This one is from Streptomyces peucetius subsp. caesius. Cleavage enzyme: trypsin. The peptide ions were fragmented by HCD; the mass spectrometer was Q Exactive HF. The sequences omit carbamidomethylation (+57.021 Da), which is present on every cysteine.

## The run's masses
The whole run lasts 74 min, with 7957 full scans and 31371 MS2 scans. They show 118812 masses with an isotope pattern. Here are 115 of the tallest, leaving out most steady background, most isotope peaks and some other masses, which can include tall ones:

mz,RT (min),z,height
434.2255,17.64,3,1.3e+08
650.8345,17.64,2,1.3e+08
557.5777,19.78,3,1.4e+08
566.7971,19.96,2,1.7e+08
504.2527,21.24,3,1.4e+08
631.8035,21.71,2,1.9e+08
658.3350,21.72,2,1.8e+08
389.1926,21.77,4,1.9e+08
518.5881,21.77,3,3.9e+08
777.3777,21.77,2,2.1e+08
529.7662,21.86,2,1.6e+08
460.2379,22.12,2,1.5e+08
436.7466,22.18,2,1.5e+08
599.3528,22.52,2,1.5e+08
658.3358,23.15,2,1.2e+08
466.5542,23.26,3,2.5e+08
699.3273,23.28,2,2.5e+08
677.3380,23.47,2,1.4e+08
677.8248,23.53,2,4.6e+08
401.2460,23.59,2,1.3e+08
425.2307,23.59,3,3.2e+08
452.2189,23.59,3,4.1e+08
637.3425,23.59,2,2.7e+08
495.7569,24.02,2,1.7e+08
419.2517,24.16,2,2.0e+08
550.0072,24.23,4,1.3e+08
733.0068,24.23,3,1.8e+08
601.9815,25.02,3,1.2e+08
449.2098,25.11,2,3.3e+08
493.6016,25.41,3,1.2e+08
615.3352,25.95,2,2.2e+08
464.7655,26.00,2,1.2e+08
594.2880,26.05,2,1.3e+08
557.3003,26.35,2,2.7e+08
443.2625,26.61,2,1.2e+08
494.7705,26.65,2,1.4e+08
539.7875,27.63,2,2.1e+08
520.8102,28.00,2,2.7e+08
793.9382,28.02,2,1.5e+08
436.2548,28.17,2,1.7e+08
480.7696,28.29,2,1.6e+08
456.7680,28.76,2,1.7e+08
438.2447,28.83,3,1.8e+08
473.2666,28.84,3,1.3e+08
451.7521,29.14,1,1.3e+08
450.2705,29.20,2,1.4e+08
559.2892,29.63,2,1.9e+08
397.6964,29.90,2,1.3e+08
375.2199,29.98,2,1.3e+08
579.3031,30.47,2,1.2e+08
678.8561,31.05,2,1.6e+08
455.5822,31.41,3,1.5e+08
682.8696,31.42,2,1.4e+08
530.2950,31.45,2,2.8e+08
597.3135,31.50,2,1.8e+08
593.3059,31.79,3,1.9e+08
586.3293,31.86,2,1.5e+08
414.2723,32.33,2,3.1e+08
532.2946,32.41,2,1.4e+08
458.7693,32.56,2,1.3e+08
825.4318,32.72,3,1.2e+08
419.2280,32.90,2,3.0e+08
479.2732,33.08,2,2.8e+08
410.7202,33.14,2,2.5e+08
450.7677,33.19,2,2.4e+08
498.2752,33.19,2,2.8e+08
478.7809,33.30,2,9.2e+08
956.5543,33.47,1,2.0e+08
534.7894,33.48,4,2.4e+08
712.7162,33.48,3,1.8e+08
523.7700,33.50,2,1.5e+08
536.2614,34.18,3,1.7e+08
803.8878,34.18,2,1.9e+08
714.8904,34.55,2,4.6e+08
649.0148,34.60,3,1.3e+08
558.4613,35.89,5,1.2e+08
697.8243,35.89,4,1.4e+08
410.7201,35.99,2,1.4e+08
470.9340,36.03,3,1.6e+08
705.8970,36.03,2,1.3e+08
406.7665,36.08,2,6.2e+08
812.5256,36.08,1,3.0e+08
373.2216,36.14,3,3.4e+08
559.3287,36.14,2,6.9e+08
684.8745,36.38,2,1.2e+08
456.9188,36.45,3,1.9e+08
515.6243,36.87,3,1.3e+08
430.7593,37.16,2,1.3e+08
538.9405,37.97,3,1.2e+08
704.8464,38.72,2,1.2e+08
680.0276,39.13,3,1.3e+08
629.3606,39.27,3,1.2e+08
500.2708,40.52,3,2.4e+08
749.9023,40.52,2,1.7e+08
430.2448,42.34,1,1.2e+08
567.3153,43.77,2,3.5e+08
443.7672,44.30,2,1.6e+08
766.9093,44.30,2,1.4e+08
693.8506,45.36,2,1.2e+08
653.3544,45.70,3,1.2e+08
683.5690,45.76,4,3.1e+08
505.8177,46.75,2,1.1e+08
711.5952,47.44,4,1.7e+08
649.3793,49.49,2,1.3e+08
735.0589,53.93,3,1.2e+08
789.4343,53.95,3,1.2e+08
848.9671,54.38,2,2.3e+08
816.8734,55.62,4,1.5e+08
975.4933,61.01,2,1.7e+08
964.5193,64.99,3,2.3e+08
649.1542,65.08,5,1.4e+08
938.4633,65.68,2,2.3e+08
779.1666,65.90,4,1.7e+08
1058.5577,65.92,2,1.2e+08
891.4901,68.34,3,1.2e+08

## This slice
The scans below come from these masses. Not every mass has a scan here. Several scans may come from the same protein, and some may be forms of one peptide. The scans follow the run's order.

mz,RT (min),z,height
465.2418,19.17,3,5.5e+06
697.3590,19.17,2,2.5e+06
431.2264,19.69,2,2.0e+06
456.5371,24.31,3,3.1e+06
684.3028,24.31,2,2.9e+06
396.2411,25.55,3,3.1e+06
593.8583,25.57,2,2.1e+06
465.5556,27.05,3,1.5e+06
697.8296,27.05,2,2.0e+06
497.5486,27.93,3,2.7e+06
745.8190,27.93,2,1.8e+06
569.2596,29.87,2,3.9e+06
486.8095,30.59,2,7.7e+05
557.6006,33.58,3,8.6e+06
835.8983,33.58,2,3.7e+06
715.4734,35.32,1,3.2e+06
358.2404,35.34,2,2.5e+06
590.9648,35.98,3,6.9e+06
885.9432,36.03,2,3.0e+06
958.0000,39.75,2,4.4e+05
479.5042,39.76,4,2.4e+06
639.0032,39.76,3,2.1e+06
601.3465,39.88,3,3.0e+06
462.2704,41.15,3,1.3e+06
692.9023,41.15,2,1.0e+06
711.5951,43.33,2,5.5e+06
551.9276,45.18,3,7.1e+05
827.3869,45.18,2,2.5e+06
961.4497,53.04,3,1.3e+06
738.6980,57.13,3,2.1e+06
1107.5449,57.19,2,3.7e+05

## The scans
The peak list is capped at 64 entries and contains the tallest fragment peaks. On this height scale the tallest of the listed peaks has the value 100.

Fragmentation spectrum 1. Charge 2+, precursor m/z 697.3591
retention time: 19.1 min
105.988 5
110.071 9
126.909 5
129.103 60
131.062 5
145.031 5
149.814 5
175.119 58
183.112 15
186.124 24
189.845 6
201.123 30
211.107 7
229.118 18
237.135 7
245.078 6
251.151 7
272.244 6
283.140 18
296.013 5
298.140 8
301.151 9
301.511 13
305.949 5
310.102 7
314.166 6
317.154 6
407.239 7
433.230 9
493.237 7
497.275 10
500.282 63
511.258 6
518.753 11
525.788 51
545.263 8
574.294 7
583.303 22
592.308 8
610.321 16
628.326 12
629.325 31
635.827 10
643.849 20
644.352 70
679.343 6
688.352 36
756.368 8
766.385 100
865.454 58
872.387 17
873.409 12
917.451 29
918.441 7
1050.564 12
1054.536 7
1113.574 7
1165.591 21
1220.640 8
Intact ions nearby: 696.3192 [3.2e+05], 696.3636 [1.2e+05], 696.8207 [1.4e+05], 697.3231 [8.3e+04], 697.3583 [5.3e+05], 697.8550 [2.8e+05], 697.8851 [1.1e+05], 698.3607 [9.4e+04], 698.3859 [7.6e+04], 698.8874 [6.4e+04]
Assignments: y1 175.119, y4 500.282, y5 629.325, y6 766.385, y7 865.454, y7^2+ 433.230, y8^2+ 497.275, y9 1050.564, y9^2+ 525.788, y10 1165.591, y10^2+ 583.303, b2 229.118, b6 628.326, y10-18^2+ 574.294, b2-18 211.107, b6-18 610.321, a2 201.123, precursor-18^2+ 688.352, int(GK) 186.124, int(VH) 237.135, int(DGK) 301.151, immonium H 110.071
Suggested sequence: EVDGKVHEPVER
Assignment confidence: very strong, 99%
Protein: Large ribosomal subunit assembly factor BipA (typA, A0ABY6IB10)

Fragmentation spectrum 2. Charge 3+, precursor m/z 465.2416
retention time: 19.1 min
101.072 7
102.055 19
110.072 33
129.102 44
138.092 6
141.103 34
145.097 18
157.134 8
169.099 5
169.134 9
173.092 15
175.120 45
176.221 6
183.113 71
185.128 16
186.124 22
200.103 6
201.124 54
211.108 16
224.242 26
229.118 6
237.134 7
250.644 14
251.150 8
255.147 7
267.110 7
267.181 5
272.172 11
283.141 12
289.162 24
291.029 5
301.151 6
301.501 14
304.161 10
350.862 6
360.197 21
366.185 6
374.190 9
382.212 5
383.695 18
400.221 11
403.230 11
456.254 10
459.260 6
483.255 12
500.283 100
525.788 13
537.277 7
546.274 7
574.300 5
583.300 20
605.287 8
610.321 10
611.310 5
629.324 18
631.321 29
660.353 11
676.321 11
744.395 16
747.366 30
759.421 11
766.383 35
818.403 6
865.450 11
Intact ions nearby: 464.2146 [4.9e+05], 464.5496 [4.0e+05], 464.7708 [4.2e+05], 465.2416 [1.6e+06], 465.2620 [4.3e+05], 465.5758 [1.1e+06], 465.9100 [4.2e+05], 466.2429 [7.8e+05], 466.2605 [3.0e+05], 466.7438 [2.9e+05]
The same neutral mass as scan 1, at another charge and at about the same time. The peaks in common include that scan's b2, y1, y4, y5, y6, y7, y9^2+ and y10^2+.
Assignments: y1 175.120, y2 304.161, y3 403.230, y4 500.283, y4^2+ 250.644, y5 629.324, y6 766.383, y6^2+ 383.695, y7 865.450, y9^2+ 525.788, y9^3+ 350.862, y10^2+ 583.300, b2 229.118, y4-17 483.255, y10-18^2+ 574.300, b2-18 211.108, b6-18 610.321, b7-18^2+ 374.190, a1 102.055, a2 201.124, int(GK) 186.124, int(VH) 237.134, int(HE) 267.110, int(DGK) 301.151, int(VDGK) 400.221, immonium H 110.072
Suggested sequence: EVDGKVHEPVER
Assignment confidence: very strong, 99%
Protein: Large ribosomal subunit assembly factor BipA (typA, A0ABY6IB10)

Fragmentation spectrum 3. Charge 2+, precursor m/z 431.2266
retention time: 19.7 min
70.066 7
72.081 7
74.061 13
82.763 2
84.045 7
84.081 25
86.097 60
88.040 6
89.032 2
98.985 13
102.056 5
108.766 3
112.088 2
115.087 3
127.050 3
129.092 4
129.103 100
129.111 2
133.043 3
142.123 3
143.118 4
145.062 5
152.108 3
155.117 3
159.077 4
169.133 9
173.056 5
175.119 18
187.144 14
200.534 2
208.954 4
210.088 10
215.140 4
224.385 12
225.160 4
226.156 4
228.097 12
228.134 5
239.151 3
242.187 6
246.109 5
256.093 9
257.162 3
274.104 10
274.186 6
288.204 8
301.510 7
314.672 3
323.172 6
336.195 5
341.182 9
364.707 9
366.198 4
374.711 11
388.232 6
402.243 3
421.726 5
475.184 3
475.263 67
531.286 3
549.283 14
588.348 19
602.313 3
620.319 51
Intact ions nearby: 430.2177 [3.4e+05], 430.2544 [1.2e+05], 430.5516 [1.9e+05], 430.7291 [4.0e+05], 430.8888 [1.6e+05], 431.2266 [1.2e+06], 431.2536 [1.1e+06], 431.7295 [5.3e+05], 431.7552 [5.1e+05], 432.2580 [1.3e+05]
Assignments: y1 175.119, y2 274.186, y3 388.232, y4 475.263, y5 588.348, b2 173.056, b3 274.104, y2-17 257.162, y6-18^2+ 336.195, y7-18^2+ 364.707, b3-18 256.093, a1 88.040, a2 145.062, a3 246.109, immonium V 72.081, immonium T 74.061, immonium L/I 86.097, immonium R-17 112.088
Suggested sequence: DGTISNVR
Assignment confidence: very strong, 99%
Protein: Large ribosomal subunit assembly factor BipA (typA, A0ABY6IB10)

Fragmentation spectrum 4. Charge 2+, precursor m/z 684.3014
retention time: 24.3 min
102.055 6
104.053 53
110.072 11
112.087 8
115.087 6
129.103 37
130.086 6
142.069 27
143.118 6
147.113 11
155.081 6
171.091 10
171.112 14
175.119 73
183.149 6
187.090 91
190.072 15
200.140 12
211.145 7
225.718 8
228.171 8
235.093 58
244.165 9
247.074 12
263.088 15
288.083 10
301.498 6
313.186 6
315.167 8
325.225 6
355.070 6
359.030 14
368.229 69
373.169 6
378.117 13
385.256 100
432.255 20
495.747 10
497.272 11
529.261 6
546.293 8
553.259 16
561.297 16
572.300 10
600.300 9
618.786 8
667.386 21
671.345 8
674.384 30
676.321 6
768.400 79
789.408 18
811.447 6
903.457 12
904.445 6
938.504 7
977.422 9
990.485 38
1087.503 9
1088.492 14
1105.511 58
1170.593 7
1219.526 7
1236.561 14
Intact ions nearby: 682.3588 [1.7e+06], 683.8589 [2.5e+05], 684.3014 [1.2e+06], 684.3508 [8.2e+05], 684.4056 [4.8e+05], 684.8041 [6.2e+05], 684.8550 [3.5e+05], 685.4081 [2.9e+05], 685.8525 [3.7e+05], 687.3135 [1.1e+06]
Assignments: y1 147.113, y3 432.255, y4 561.297, y5 674.384, y6 789.408, y7 903.457, y8 990.485, y8^2+ 495.747, y9 1105.511, y9^2+ 553.259, y10 1236.561, y10^2+ 618.786, b2 263.088, b3 378.117, y1-18 129.103, y1-17 130.086, y9-18 1087.503, y9-17 1088.492, y10-17 1219.526, a2 235.093, immonium E 102.055, immonium M 104.053, immonium R-17 112.087
Suggested sequence: MMDSNDLEREK
Assignment confidence: very strong, 99%
Protein: Large ribosomal subunit assembly factor BipA (typA, A0ABY6IB10)
Another precursor seems to contribute: AKDDGIPPAAAADR (2+, m/z 684.35): y1 175.119, b2 200.140, b3 315.167, b6 600.300, y7 671.345, y8 768.400, y10 938.504

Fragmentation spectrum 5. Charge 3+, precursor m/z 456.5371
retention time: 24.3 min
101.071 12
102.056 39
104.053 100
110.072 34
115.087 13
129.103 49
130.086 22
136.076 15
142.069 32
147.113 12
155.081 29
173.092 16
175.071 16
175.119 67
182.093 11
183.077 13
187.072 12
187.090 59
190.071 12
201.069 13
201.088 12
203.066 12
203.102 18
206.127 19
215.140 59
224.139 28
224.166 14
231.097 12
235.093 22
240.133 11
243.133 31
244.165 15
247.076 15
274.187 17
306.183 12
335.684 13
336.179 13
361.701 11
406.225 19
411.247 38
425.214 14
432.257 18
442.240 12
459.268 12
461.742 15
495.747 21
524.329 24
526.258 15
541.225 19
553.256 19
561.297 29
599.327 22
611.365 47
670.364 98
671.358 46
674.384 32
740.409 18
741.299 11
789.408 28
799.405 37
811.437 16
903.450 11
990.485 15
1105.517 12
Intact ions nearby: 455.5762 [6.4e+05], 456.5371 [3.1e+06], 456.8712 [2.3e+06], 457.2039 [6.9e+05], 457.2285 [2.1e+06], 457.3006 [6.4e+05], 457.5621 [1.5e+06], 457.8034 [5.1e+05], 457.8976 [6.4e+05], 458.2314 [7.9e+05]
The same neutral mass as scan 4, in a different charge state and at about the same time. Recurring here: scan 4's y4, y5, y6, y7, y8, y8^2+, y9 and y9^2+.
Assignments: y1 147.113, y3 432.257, y4 561.297, y5 674.384, y6 789.408, y7 903.450, y8 990.485, y8^2+ 495.747, y9 1105.517, y9^2+ 553.256, y1-18 129.103, y1-17 130.086, a2 235.093, immonium E 102.056, immonium M 104.053
Suggested sequence: MMDSNDLEREK
Assignment confidence: very strong, 99%
Protein: Large ribosomal subunit assembly factor BipA (typA, A0ABY6IB10)
Another precursor seems to contribute: QATEEAESLHVR (3+, m/z 457.23): y1 175.119, y2 274.187, y3 411.247, y4 524.329, y5 611.365, y6 740.409, y7 811.437

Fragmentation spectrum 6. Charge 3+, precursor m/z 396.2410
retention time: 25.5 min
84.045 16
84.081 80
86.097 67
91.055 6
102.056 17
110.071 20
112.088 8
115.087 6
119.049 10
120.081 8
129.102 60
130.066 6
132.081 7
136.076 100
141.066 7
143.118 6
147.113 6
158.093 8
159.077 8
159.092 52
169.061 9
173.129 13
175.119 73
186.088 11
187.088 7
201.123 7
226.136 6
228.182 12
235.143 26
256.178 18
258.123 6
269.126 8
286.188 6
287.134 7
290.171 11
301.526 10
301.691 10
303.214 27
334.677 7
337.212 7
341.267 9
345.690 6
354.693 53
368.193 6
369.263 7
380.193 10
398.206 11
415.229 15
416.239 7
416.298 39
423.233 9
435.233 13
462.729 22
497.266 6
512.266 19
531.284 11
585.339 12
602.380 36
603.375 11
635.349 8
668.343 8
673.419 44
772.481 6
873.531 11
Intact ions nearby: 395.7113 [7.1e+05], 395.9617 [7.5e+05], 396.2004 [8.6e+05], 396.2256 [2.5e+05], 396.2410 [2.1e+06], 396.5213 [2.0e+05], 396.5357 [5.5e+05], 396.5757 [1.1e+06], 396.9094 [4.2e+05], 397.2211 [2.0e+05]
Assignments: y1 175.119, y2 303.214, y3 416.298, y4 602.380, y4^2+ 301.691, y5 673.419, y5^2+ 337.212, y6 772.481, y7 873.531, b4 415.229, b6 585.339, y1-17 158.093, b4-17 398.206, b5-17 497.266, a3 286.188, int(GQT-18) 269.126, int(GQT) 287.134, immonium Q-17 84.045, immonium K-17 84.081, immonium L/I 86.097, immonium R-17 112.088, immonium W 159.092
Suggested sequence: KGQTVAWIKR
Assignment confidence: very strong, 99%
Protein: Large ribosomal subunit assembly factor BipA (typA, A0ABY6IB10)

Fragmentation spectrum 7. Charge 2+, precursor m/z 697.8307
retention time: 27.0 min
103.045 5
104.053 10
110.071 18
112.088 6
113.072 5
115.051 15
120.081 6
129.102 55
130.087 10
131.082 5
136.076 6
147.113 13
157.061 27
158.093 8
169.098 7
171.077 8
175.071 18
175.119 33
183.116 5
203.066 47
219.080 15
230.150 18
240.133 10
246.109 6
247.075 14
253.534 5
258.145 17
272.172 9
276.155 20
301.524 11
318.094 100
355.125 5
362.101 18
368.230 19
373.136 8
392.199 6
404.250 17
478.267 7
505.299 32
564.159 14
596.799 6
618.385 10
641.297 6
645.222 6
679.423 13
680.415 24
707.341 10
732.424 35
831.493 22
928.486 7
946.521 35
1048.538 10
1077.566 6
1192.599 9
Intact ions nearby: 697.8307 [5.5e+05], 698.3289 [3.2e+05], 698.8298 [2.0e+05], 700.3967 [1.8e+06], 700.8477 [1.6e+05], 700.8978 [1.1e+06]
Assignments: y1 147.113, y2 276.155, y3 404.250, y4 505.299, y5 618.385, y6 732.424, y7 831.493, y8 946.521, y9 1077.566, y10 1192.599, y10^2+ 596.799, b2 203.066, b3 318.094, b5 564.159, y1-18 129.102, y1-17 130.087, y2-18 258.145, b6-18 645.222, a2 175.071, int(DM-28) 219.080, int(TK) 230.150, int(DM) 247.075, int(DDM) 362.101, immonium M 104.053
Suggested sequence: SDDMDVNITKEK
Assignment confidence: very strong, 99%
Protein: Large ribosomal subunit assembly factor BipA (typA, A0ABY6IB10)

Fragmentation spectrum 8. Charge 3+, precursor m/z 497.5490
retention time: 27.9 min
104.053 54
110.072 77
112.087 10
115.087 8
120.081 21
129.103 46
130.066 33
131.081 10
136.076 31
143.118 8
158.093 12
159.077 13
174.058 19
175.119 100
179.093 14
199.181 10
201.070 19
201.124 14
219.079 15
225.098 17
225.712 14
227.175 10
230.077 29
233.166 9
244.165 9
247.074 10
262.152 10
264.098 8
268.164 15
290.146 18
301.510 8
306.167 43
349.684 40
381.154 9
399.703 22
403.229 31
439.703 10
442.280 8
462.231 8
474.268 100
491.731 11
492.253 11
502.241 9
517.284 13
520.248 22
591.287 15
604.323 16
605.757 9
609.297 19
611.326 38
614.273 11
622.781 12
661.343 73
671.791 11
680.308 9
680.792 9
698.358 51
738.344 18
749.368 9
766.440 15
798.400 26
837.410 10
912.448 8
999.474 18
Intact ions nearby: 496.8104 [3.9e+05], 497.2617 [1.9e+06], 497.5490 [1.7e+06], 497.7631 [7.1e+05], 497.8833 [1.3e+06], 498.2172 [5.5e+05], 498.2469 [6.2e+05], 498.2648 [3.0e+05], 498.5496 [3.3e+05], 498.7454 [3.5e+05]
Assignments: y1 175.119, y4 517.284, y5 604.323, y6 661.343, y7 798.400, y7^2+ 399.703, y8 912.448, y9 999.474, y11^2+ 622.781, b2 247.074, y1-17 158.093, y9-17^2+ 491.731, y11-17^2+ 614.273, y12-17^2+ 671.791, a2 219.079, immonium M 104.053, immonium H 110.072, immonium R-17 112.087
Suggested sequence: MDNMSNHGSGWVR
Assignment confidence: very strong, 99%
Protein: Large ribosomal subunit assembly factor BipA (typA, A0ABY6IB10)

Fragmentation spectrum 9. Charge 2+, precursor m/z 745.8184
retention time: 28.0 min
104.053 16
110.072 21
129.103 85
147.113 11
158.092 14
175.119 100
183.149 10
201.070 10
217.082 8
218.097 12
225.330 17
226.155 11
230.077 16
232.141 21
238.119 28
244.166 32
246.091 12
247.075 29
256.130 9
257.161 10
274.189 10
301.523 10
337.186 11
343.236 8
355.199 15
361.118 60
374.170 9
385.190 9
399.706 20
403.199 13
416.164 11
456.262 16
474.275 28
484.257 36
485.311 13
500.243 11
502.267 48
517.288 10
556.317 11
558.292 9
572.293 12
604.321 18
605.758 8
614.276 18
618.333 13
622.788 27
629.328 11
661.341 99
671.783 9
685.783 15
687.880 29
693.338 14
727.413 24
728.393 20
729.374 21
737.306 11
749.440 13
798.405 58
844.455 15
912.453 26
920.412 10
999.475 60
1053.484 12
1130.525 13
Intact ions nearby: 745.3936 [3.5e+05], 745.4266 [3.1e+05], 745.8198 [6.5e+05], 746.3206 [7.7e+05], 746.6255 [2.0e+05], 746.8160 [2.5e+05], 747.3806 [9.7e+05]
Same neutral mass as scan 8, at another charge and at about the same time. Recurring here: scan 8's y4, y5, y6, y7, y7^2+, y8, y9 and y11^2+.
Assignments: y1 175.119, y2 274.189, y4 517.288, y5 604.321, y6 661.341, y7 798.405, y7^2+ 399.706, y8 912.453, y9 999.475, y9^2+ 500.243, y10 1130.525, y11^2+ 622.788, b2 247.075, b3 361.118, y1-17 158.092, y2-17 257.161, y11-17^2+ 614.276, y12-17^2+ 671.783, precursor-17^2+ 737.306, int(NM-28) 218.097, int(DN) 230.077, int(NM) 246.091, immonium M 104.053, immonium H 110.072
Suggested sequence: MDNMSNHGSGWVR
Assignment confidence: very strong, 99%
Protein: Large ribosomal subunit assembly factor BipA (typA, A0ABY6IB10)

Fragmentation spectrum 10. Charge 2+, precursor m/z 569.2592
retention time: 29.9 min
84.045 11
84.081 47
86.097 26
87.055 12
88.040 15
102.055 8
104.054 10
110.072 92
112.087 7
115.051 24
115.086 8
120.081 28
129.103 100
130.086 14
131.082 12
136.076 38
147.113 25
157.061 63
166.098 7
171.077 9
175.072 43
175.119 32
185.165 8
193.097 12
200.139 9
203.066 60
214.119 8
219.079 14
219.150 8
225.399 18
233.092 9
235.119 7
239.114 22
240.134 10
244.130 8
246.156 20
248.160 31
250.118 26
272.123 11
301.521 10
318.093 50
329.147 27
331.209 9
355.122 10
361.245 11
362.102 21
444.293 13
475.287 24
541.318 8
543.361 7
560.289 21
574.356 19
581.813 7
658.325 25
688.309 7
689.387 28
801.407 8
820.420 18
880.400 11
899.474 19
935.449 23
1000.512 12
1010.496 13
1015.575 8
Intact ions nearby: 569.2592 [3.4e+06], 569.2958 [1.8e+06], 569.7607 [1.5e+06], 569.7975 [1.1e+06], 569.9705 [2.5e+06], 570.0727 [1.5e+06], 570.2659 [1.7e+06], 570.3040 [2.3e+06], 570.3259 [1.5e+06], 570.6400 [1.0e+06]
Relative to scan 7, this peptide measures about 257.14 Da lighter. Shared peaks include scan 7's b2, b3 and y1. Moved by the same mass: that scan's y4 to 248.160 (y2 here), y5 to 361.245 (y3 here), y6 to 475.287 (y4 here), y7 to 574.356 (y5 here), y8 to 689.387 (y6 here).
Assignments: y1 147.113, y2 248.160, y3 361.245, y4 475.287, y5 574.356, y6 689.387, y7 820.420, y8 935.449, b2 203.066, b3 318.093, y1-18 129.103, y1-17 130.086, a2 175.072, int(DVN) 329.147, int(DDM) 362.102, immonium K-17 84.081, immonium L/I 86.097, immonium N 87.055, immonium D 88.040, immonium M 104.054
Suggested sequence: SDDMDVNITK
Assignment confidence: very strong, 99%
Protein: Large ribosomal subunit assembly factor BipA (typA, A0ABY6IB10)

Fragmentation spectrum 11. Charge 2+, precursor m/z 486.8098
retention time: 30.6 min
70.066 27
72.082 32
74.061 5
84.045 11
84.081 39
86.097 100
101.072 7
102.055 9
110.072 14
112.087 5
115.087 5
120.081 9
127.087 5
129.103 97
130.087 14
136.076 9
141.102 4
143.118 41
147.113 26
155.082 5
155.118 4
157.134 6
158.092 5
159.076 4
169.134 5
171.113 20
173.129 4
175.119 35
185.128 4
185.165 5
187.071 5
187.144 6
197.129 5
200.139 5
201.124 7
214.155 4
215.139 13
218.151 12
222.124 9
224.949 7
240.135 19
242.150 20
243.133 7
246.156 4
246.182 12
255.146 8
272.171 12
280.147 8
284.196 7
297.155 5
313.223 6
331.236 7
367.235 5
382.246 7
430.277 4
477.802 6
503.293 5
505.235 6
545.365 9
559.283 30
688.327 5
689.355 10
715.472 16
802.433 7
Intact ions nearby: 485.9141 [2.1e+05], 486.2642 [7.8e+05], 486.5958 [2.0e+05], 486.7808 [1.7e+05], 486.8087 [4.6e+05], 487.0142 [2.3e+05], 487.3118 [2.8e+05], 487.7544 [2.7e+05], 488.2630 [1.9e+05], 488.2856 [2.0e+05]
Assignments: y1 147.113, y2 218.151, y3 331.236, y5 545.365, y7 715.472, y1-18 129.103, y1-17 130.087, y2-18 200.139, y2-17 201.124, y3-18 313.223, b2-18 240.135, b3-18 297.155, a1 102.055, precursor-18^2+ 477.802, immonium T 74.061, immonium E-18 84.045, immonium K-17 84.081, immonium L/I 86.097
Suggested sequence: EKGITILAK
Assignment confidence: very strong, 99%
Protein: Large ribosomal subunit assembly factor BipA (typA, A0ABY6IB10)

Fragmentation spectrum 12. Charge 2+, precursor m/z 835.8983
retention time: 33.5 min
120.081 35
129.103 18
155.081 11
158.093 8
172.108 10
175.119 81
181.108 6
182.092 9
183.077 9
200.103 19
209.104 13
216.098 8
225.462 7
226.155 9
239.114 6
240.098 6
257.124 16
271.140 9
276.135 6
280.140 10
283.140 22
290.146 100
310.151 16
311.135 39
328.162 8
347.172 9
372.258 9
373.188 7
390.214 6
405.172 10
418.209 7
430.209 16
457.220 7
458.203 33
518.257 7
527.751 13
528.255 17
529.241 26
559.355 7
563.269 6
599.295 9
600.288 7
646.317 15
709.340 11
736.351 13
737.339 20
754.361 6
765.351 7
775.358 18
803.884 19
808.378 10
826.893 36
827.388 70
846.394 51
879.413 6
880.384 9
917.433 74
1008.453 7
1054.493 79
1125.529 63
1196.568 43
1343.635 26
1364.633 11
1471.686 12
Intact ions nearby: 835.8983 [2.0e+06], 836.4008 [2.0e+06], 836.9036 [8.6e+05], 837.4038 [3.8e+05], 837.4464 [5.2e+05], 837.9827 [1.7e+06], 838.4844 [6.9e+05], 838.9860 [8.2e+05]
Assignments: y1 175.119, y2 290.146, y3 405.172, y4 518.257, y5 646.317, y6 775.358, y7 846.394, y8 917.433, y9 1054.493, y9^2+ 527.751, y10 1125.529, y10^2+ 563.269, y11 1196.568, y12 1343.635, y14 1471.686, y14^2+ 736.351, b2 200.103, b3 257.124, b4 328.162, b8 754.361, y1-17 158.093, b2-18 182.092, b2-17 183.077, b3-18 239.114, b3-17 240.098, b4-18 310.151, b4-17 311.135, b5-18 457.220, b5-17 458.203, b6-18 528.255, b6-17 529.241, b7-18 599.295, b8-17 737.339, b9-17 808.378, b10-17 879.413, b11-17 1008.453, b14-17 1364.633, a2 172.108, precursor-18^2+ 826.893, precursor-17^2+ 827.388, int(AH-28) 181.108, int(AH) 209.104, int(GAF) 276.135, int(AAH) 280.140, int(AGAF) 347.172, immonium F 120.081
Suggested sequence: QAGAFAAHAAEQLDDR
Assignment confidence: very strong, 99%
Protein: Large ribosomal subunit assembly factor BipA (typA, A0ABY6IB10)

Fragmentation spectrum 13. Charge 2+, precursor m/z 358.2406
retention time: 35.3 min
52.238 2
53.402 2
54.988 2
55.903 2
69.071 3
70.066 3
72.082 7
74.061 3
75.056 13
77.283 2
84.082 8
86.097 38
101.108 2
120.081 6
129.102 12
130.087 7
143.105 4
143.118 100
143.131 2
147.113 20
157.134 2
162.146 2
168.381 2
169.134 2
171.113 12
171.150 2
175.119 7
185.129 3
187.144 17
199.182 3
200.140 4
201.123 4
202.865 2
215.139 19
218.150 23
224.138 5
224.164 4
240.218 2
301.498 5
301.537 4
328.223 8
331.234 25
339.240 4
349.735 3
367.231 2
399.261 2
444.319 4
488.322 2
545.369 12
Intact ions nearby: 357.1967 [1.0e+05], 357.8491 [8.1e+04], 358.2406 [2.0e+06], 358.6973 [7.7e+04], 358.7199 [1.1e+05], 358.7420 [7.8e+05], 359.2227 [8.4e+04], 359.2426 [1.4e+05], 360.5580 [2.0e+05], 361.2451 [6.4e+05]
Compared with scan 11, the neutral mass is about 257.14 Da lighter. Recurring here: that scan's y1, y2, y3 and y5.
Assignments: y1 147.113, y2 218.150, y3 331.234, y4 444.319, y5 545.369, b2 171.113, y1-18 129.102, y1-17 130.087, y2-18 200.140, y2-17 201.123, b4-18 367.231, a2 143.118, int(LA-28) 157.134, int(LA) 185.129, int(IT-28) 187.144, int(IT) 215.139, int(ITI) 328.223, int(TILA) 399.261, immonium T 74.061, immonium K-17 84.082, immonium L/I 86.097, immonium K 101.108
Suggested sequence: GITILAK
Assignment confidence: very strong, 98%
Protein: Large ribosomal subunit assembly factor BipA (typA, A0ABY6IB10)

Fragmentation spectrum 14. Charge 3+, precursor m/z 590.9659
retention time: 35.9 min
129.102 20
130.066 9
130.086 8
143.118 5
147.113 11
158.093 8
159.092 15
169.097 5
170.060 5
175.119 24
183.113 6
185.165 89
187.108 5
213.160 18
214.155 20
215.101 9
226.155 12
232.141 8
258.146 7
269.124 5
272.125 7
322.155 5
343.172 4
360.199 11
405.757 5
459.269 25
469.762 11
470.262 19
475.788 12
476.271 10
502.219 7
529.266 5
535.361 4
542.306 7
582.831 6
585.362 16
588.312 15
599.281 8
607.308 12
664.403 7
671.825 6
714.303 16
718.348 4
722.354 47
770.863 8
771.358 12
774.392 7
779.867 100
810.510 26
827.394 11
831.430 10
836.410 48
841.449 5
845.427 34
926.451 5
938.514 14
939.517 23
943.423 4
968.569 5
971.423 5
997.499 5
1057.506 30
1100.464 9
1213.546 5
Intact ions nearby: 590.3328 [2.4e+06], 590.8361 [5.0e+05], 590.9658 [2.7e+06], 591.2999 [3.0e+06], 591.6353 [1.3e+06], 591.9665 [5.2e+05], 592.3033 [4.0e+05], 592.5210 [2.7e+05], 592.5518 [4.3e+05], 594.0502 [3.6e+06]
Assignments: y1 175.119, y2 232.141, y3 360.199, y4 459.269, y5 588.312, y6 774.392, y7 845.427, y9 1057.506, y10^2+ 607.308, y11^2+ 671.825, y12^2+ 722.354, y13^2+ 779.867, y14^2+ 836.410, b2 213.160, b8 926.451, b9 997.499, y1-17 158.093, y3-17 343.172, y8-17 943.423, y13-18^2+ 770.863, y13-17^2+ 771.358, a2 185.165, immonium W 159.092
Suggested sequence: VLDTERPDAWEVQGR
Assignment confidence: very strong, 99%
Protein: Large ribosomal subunit assembly factor BipA (typA, A0ABY6IB10)

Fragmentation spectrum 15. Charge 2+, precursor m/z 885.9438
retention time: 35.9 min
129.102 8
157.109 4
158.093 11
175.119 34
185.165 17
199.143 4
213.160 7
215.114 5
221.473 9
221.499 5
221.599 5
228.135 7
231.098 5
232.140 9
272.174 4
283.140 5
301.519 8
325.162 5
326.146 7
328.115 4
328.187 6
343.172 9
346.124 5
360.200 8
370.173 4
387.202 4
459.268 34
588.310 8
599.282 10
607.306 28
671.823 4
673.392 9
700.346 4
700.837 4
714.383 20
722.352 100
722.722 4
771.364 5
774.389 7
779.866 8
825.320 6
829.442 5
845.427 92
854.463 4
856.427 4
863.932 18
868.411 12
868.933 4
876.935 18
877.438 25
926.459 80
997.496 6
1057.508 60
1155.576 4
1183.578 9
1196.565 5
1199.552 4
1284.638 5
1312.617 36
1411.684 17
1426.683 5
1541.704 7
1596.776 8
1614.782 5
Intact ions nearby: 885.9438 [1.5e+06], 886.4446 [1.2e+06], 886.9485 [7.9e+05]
The same neutral mass as scan 14, in a different charge state and at about the same time. Recurring here: scan 14's y5, y6, y7, y9, y10^2+, y11^2+, y12^2+ and y13^2+.
Assignments: y1 175.119, y2 232.140, y3 360.200, y4 459.268, y5 588.310, y6 774.389, y7 845.427, y9 1057.508, y10^2+ 607.306, y11^2+ 671.823, y12^2+ 722.352, y13^2+ 779.866, b2 213.160, b3 328.187, b6 714.383, b8 926.459, b9 997.496, b10 1183.578, b11 1312.617, b12 1411.684, b14 1596.776, y1-18 157.109, y1-17 158.093, y2-17 215.114, y3-17 343.172, y12-17 1426.683, y13-17 1541.704, a2 185.165, a10 1155.576, precursor-18^2+ 876.935, precursor-17^2+ 877.438, int(VQ) 228.135, int(TE) 231.098, int(DTE-18) 328.115, int(DTE) 346.124, int(TER) 387.202
Suggested sequence: VLDTERPDAWEVQGR
Assignment confidence: very strong, 99%
Protein: Large ribosomal subunit assembly factor BipA (typA, A0ABY6IB10)

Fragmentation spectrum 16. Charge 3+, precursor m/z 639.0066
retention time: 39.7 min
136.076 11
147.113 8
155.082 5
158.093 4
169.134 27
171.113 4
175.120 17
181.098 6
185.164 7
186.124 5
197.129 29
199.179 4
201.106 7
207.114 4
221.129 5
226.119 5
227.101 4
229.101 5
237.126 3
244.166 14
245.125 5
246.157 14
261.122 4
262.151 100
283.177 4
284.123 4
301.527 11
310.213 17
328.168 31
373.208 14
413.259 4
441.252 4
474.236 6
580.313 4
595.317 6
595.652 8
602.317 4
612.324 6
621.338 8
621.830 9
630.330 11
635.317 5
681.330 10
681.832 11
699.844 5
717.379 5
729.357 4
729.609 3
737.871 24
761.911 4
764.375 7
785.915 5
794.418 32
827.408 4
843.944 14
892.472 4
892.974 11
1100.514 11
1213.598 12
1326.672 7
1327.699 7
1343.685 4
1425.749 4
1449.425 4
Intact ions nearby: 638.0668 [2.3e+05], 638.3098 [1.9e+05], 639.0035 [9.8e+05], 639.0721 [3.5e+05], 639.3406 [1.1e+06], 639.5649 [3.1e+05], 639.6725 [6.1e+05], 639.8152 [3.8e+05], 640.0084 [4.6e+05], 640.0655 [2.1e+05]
Assignments: y1 175.120, y2 262.151, y4 474.236, y5 630.330, y11^2+ 681.330, y12^2+ 737.871, y13^2+ 794.418, y14^2+ 843.944, y15^2+ 892.472, y15^3+ 595.317, b2 229.101, b3 328.168, b4 441.252, y1-17 158.093, y2-17 245.125, y5-18 612.324, y12-17^2+ 729.357, y13-17^2+ 785.915, a2 201.106, a4 413.259, int(PV-28) 169.134, int(PV) 197.129, int(PVI) 310.213, y15^3+ 13C 595.652, y11^2+ 13C 681.832
Suggested sequence: MPVILCINKTDRPDSR
Assignment confidence: strong, 90%
Protein: Large ribosomal subunit assembly factor BipA (typA, A0ABY6IB10)

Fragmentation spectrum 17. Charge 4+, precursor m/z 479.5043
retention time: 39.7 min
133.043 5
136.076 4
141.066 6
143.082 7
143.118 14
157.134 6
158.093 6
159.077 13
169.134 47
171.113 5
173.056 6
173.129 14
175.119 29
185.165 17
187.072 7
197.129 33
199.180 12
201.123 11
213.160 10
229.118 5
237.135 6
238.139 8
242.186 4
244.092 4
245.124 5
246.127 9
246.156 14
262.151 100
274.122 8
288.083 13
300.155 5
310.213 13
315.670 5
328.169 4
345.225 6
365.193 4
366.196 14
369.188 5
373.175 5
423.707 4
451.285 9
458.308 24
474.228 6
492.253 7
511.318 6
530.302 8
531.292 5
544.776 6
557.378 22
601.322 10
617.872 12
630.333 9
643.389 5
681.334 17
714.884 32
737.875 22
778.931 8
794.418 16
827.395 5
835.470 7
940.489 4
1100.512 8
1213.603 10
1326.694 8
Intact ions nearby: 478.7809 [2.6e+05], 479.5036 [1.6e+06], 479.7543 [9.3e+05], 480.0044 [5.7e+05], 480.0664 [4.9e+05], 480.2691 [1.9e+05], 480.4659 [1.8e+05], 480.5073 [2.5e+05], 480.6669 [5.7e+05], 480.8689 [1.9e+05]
Same neutral mass as scan 16, in a different charge state and at about the same time. The peaks in common include that scan's b3, y1, y2, y4, y5, y11^2+, y12^2+ and y13^2+.
Assignments: y1 175.119, y2 262.151, y4 474.228, y5 630.333, y5^2+ 315.670, y7^2+ 423.707, y9^2+ 544.776, y10^2+ 601.322, y11^2+ 681.334, y12^2+ 737.875, y12^3+ 492.253, y13^2+ 794.418, b3 328.169, y1-17 158.093, y2-17 245.124, int(PVI) 310.213, int(DRP) 369.188, immonium C(cam) 133.043
Suggested sequence: MPVILCINKTDRPDSR
Assignment confidence: very strong, 99%
Protein: Large ribosomal subunit assembly factor BipA (typA, A0ABY6IB10)
Another precursor seems to contribute: GDDLVLVAR (2+, m/z 479.27): b2 173.056, y2 246.156, b3 288.083, y3 345.225, y4 458.308, y5 557.378

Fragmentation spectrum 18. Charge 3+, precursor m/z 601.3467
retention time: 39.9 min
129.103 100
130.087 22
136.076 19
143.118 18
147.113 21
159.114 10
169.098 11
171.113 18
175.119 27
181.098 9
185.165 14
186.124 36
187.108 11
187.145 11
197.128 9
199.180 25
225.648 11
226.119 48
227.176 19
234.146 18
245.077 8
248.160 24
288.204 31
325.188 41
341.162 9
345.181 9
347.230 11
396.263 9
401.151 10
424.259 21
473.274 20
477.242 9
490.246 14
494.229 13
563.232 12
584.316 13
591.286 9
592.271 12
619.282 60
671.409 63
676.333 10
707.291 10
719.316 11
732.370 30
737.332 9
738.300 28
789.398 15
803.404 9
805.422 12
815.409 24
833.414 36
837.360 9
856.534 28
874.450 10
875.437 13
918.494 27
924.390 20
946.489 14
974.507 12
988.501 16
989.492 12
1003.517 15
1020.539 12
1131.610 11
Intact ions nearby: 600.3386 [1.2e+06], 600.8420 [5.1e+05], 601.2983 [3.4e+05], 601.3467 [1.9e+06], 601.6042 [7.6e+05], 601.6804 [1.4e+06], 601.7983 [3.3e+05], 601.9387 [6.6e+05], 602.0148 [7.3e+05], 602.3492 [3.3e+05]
Assignments: y1 147.113, y2 248.160, y3 347.230, y6 671.409, y8 856.534, b4 490.246, b5 619.282, b6 732.370, b7 833.414, b8 946.489, b9 1003.517, b10 1131.610, y1-18 129.103, y1-17 130.087, b7-18 815.409, a5 591.286, a7 805.422, int(PQV) 325.188, int(IGKP) 396.263
Suggested sequence: REGFELTIGKPQVVTK
Assignment confidence: very strong, 99%
Protein: Large ribosomal subunit assembly factor BipA (typA, A0ABY6IB10)

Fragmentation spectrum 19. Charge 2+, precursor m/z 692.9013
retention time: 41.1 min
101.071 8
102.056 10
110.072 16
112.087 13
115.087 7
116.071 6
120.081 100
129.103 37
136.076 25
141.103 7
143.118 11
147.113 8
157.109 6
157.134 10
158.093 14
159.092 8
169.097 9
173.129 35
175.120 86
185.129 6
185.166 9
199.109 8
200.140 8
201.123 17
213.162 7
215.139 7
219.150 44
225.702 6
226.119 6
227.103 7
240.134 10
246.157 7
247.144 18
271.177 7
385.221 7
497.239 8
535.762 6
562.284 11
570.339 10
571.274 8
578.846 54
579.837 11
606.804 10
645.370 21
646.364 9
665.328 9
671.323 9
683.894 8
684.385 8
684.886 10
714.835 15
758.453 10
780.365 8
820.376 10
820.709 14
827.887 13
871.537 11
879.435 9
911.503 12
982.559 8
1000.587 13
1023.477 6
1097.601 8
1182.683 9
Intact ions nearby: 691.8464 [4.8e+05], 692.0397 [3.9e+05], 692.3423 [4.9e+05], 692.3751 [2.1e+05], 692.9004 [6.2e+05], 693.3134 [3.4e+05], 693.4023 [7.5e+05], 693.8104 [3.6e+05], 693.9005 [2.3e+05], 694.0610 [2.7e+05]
Assignments: y1 175.120, y6 645.370, y7 758.453, y8 871.537, y9 1000.587, y10^2+ 578.846, b3 385.221, b8 911.503, b10 1097.601, y1-18 157.109, y1-17 158.093, y2-17 271.177, y5-18 570.339, b4-17 497.239, a2 201.123, precursor-18^2+ 683.894, precursor-17^2+ 684.385, immonium E 102.056, immonium R-17 112.087, precursor-17^2+ 13C 684.886
Suggested sequence: LDRELIGNVSLR
Assignment confidence: very strong, 99%
Protein: Large ribosomal subunit assembly factor BipA (typA, A0ABY6IB10)

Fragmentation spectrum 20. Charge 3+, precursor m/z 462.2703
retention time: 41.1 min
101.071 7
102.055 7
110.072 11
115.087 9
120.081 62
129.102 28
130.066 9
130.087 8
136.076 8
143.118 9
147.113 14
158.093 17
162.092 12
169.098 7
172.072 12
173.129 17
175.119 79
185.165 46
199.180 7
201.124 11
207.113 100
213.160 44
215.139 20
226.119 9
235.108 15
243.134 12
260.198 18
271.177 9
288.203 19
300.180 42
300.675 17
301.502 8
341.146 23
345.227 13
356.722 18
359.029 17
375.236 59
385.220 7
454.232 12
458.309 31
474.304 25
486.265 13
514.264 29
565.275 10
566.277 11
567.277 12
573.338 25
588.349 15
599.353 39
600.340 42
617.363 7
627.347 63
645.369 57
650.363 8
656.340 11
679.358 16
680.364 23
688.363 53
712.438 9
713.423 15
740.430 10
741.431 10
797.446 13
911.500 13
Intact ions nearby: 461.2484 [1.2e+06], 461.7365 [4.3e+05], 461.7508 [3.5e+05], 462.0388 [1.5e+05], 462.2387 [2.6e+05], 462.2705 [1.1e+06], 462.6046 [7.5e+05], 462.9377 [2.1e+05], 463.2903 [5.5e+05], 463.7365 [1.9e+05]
The same neutral mass as scan 19, at another charge and at about the same time. Recurring here: scan 19's b3, b8, y1 and y6.
Assignments: y1 175.119, y2 288.203, y3 375.236, y4 474.304, y5 588.349, y6 645.369, b3 385.220, b4 514.264, b5 627.347, b6 740.430, b7 797.446, b8 911.500, y1-17 158.093, y2-17 271.177, y7-17 741.431, a2 201.124, a4 486.265, a5 599.353, a6 712.438, immonium E 102.055
Suggested sequence: LDRELIGNVSLR
Assignment confidence: very strong, 99%
Protein: Large ribosomal subunit assembly factor BipA (typA, A0ABY6IB10)
Another precursor seems to contribute: SFDDLGIR (2+, m/z 461.74): b2 235.108, y3 345.227, y4 458.309, y5 573.338, y6 688.363

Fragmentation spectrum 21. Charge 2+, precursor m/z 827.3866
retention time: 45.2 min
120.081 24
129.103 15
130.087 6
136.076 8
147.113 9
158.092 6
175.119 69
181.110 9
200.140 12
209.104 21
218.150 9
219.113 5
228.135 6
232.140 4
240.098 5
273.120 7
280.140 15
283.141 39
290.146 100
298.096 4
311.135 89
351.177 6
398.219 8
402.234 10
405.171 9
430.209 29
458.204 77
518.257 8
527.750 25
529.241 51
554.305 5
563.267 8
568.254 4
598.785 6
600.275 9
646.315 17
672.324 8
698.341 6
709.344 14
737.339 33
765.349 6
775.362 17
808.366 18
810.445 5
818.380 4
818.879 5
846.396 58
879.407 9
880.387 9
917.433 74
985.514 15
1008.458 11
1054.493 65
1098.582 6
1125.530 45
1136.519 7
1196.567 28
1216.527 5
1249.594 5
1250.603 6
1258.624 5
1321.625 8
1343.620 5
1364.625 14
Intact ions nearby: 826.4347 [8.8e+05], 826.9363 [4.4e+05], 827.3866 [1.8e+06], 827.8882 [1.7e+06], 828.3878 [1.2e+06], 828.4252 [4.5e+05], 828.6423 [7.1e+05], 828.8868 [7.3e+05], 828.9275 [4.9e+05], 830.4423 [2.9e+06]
Compared with scan 12, this peptide measures about 17.02 Da lighter. Shared peaks include that scan's y7, y8, y9, y9^2+, y10, y10^2+, y11 and y12. Moved by the same mass: that scan's b3 to 240.098, b4 to 311.135, b8 to 737.339.
Assignments: y1 175.119, y2 290.146, y3 405.171, y4 518.257, y5 646.315, y6 775.362, y7 846.396, y8 917.433, y9 1054.493, y9^2+ 527.750, y10 1125.530, y10^2+ 563.267, y11 1196.567, y11^2+ 598.785, y12 1343.620, y12^2+ 672.324, b3 240.098, b4 311.135, b5 458.204, b6 529.241, b7 600.275, b8 737.339, b9 808.366, b10 879.407, b11 1008.458, b12 1136.519, b13 1249.594, b14 1364.625, y1-17 158.092, y2-17 273.120, a4 283.141, a5 430.209, a8 709.344, precursor-18^2+ 818.380, precursor-17^2+ 818.879, int(AH-28) 181.110, int(AH) 209.104, int(AF) 219.113, int(AAH) 280.140, int(AAHA) 351.177, immonium F 120.081, b13 13C 1250.603
Suggested sequence: [Gln->pyro-Glu]-QAGAFAAHAAEQLDDR
Assignment confidence: very strong, 99%
Protein: Large ribosomal subunit assembly factor BipA (typA, A0ABY6IB10)

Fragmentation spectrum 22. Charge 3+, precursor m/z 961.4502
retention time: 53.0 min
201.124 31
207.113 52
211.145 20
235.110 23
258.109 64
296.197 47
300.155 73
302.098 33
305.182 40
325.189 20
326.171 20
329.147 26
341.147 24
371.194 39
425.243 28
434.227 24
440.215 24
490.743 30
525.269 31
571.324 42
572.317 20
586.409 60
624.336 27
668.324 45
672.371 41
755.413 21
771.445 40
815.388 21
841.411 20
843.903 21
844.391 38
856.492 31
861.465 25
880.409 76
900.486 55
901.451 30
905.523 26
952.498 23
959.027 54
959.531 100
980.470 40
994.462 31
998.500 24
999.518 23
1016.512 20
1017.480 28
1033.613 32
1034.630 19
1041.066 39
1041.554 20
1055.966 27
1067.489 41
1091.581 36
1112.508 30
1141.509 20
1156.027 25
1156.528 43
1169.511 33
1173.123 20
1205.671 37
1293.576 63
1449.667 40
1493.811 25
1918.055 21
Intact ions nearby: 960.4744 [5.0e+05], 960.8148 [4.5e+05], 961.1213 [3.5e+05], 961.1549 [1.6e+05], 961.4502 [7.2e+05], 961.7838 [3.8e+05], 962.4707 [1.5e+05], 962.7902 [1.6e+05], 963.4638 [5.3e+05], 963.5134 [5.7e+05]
Assignments: y5 571.324, y6 672.371, y7 771.445, y8 900.486, y18^2+ 1112.508, b2 201.124, b17^2+ 1055.966, b19^2+ 1156.027, b3-18 296.197, b4-18 425.243, b19^2+ 13C 1156.528
Suggested sequence: LSLEQSLEFCRDDECVEVTPEAVR as its M+1 isotope
Assignment confidence: moderate, 65%
Other contenders: LSLEQ[Deamidated]SLEFCRDDECVEVTPEAVR (very weak, 20%)
The extra dalton could be deamidation or an isotope peak.
Protein: Large ribosomal subunit assembly factor BipA (typA, A0ABY6IB10)

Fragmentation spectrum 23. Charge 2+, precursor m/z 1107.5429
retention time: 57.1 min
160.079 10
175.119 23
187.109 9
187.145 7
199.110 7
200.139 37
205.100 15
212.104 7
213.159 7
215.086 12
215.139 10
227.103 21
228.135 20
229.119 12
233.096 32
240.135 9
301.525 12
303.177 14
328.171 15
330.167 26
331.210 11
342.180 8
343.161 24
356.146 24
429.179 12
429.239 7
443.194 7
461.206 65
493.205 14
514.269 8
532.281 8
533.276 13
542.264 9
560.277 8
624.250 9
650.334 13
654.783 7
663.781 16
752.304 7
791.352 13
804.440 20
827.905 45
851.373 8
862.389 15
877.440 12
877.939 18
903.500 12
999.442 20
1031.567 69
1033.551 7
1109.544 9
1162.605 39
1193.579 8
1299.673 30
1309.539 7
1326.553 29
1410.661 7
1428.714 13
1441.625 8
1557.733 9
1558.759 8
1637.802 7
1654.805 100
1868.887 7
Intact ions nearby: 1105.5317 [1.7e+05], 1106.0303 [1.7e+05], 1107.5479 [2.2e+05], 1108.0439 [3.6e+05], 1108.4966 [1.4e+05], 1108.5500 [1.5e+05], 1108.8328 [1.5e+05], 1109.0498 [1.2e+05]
Assignments: y1 175.119, y3 331.210, y7 804.440, y8 903.500, y10 1031.567, y11 1162.605, y12 1299.673, y12^2+ 650.334, y13 1428.714, y14 1557.733, y15 1654.805, y15^2+ 827.905, y16^2+ 877.440, y17 1868.887, b2 233.096, b4 461.206, b5 560.277, b13 1410.661, y15-17 1637.802, b2-18 215.086, b3-18 328.171, b4-18 443.194, b5-18 542.264, a2 205.100, a5 532.281, int(TI-28) 187.145, int(PE-28) 199.110, int(TI) 215.139, int(PE) 227.103, int(GAV) 228.135, int(ID) 229.119, int(TID) 330.167, int(PEE) 356.146, int(PEEH) 493.205, y16^2+ 13C 877.939
Suggested sequence: MTIDVPEEHMGAVTQLMGVR
Assignment confidence: very strong, 99%
Protein: Large ribosomal subunit assembly factor BipA (typA, A0ABY6IB10)

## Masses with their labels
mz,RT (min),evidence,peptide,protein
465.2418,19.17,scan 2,EVDGKVHEPVER,typA
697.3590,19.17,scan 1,EVDGKVHEPVER,typA
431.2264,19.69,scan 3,DGTISNVR,typA
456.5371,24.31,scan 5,MMDSNDLEREK,typA
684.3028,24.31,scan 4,MMDSNDLEREK,typA
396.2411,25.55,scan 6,KGQTVAWIKR,typA
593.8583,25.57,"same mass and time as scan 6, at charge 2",KGQTVAWIKR,typA
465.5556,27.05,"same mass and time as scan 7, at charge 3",SDDMDVNITKEK,typA
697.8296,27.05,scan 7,SDDMDVNITKEK,typA
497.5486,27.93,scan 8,MDNMSNHGSGWVR,typA
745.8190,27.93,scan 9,MDNMSNHGSGWVR,typA
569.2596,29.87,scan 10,SDDMDVNITK,typA
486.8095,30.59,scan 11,EKGITILAK,typA
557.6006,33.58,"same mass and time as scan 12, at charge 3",QAGAFAAHAAEQLDDR,typA
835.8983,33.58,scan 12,QAGAFAAHAAEQLDDR,typA
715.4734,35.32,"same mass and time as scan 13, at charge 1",GITILAK,typA
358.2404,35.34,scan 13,GITILAK,typA
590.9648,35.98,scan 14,VLDTERPDAWEVQGR,typA
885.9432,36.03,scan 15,VLDTERPDAWEVQGR,typA
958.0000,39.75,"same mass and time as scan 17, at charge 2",MPVILCINKTDRPDSR,typA
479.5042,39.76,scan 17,MPVILCINKTDRPDSR,typA
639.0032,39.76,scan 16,MPVILCINKTDRPDSR,typA
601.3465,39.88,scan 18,REGFELTIGKPQVVTK,typA
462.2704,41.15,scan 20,LDRELIGNVSLR,typA
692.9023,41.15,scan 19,LDRELIGNVSLR,typA
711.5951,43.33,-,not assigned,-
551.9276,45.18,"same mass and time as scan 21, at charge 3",[Gln->pyro-Glu]-QAGAFAAHAAEQLDDR,typA
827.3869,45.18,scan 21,[Gln->pyro-Glu]-QAGAFAAHAAEQLDDR,typA
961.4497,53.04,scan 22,LSLEQSLEFCRDDECVEVTPEAVR as its M+1 isotope (uncertain),typA
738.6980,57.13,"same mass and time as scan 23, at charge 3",MTIDVPEEHMGAVTQLMGVR,typA
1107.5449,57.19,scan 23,MTIDVPEEHMGAVTQLMGVR,typA

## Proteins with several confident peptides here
- Scans 1, 2, 3, 4, 5, 6, 7, 8, 9, 10, 11, 12, 13, 14, 15, 16, 17, 18, 19, 20, 21, 22 and 23: 16 peptides of Large ribosomal subunit assembly factor BipA (typA, A0ABY6IB10). These scans cover residues 30-63, 131-146, 249-266, 364-390, 404-451, 455-467, 558-569 and 591-614 of its 635 residues.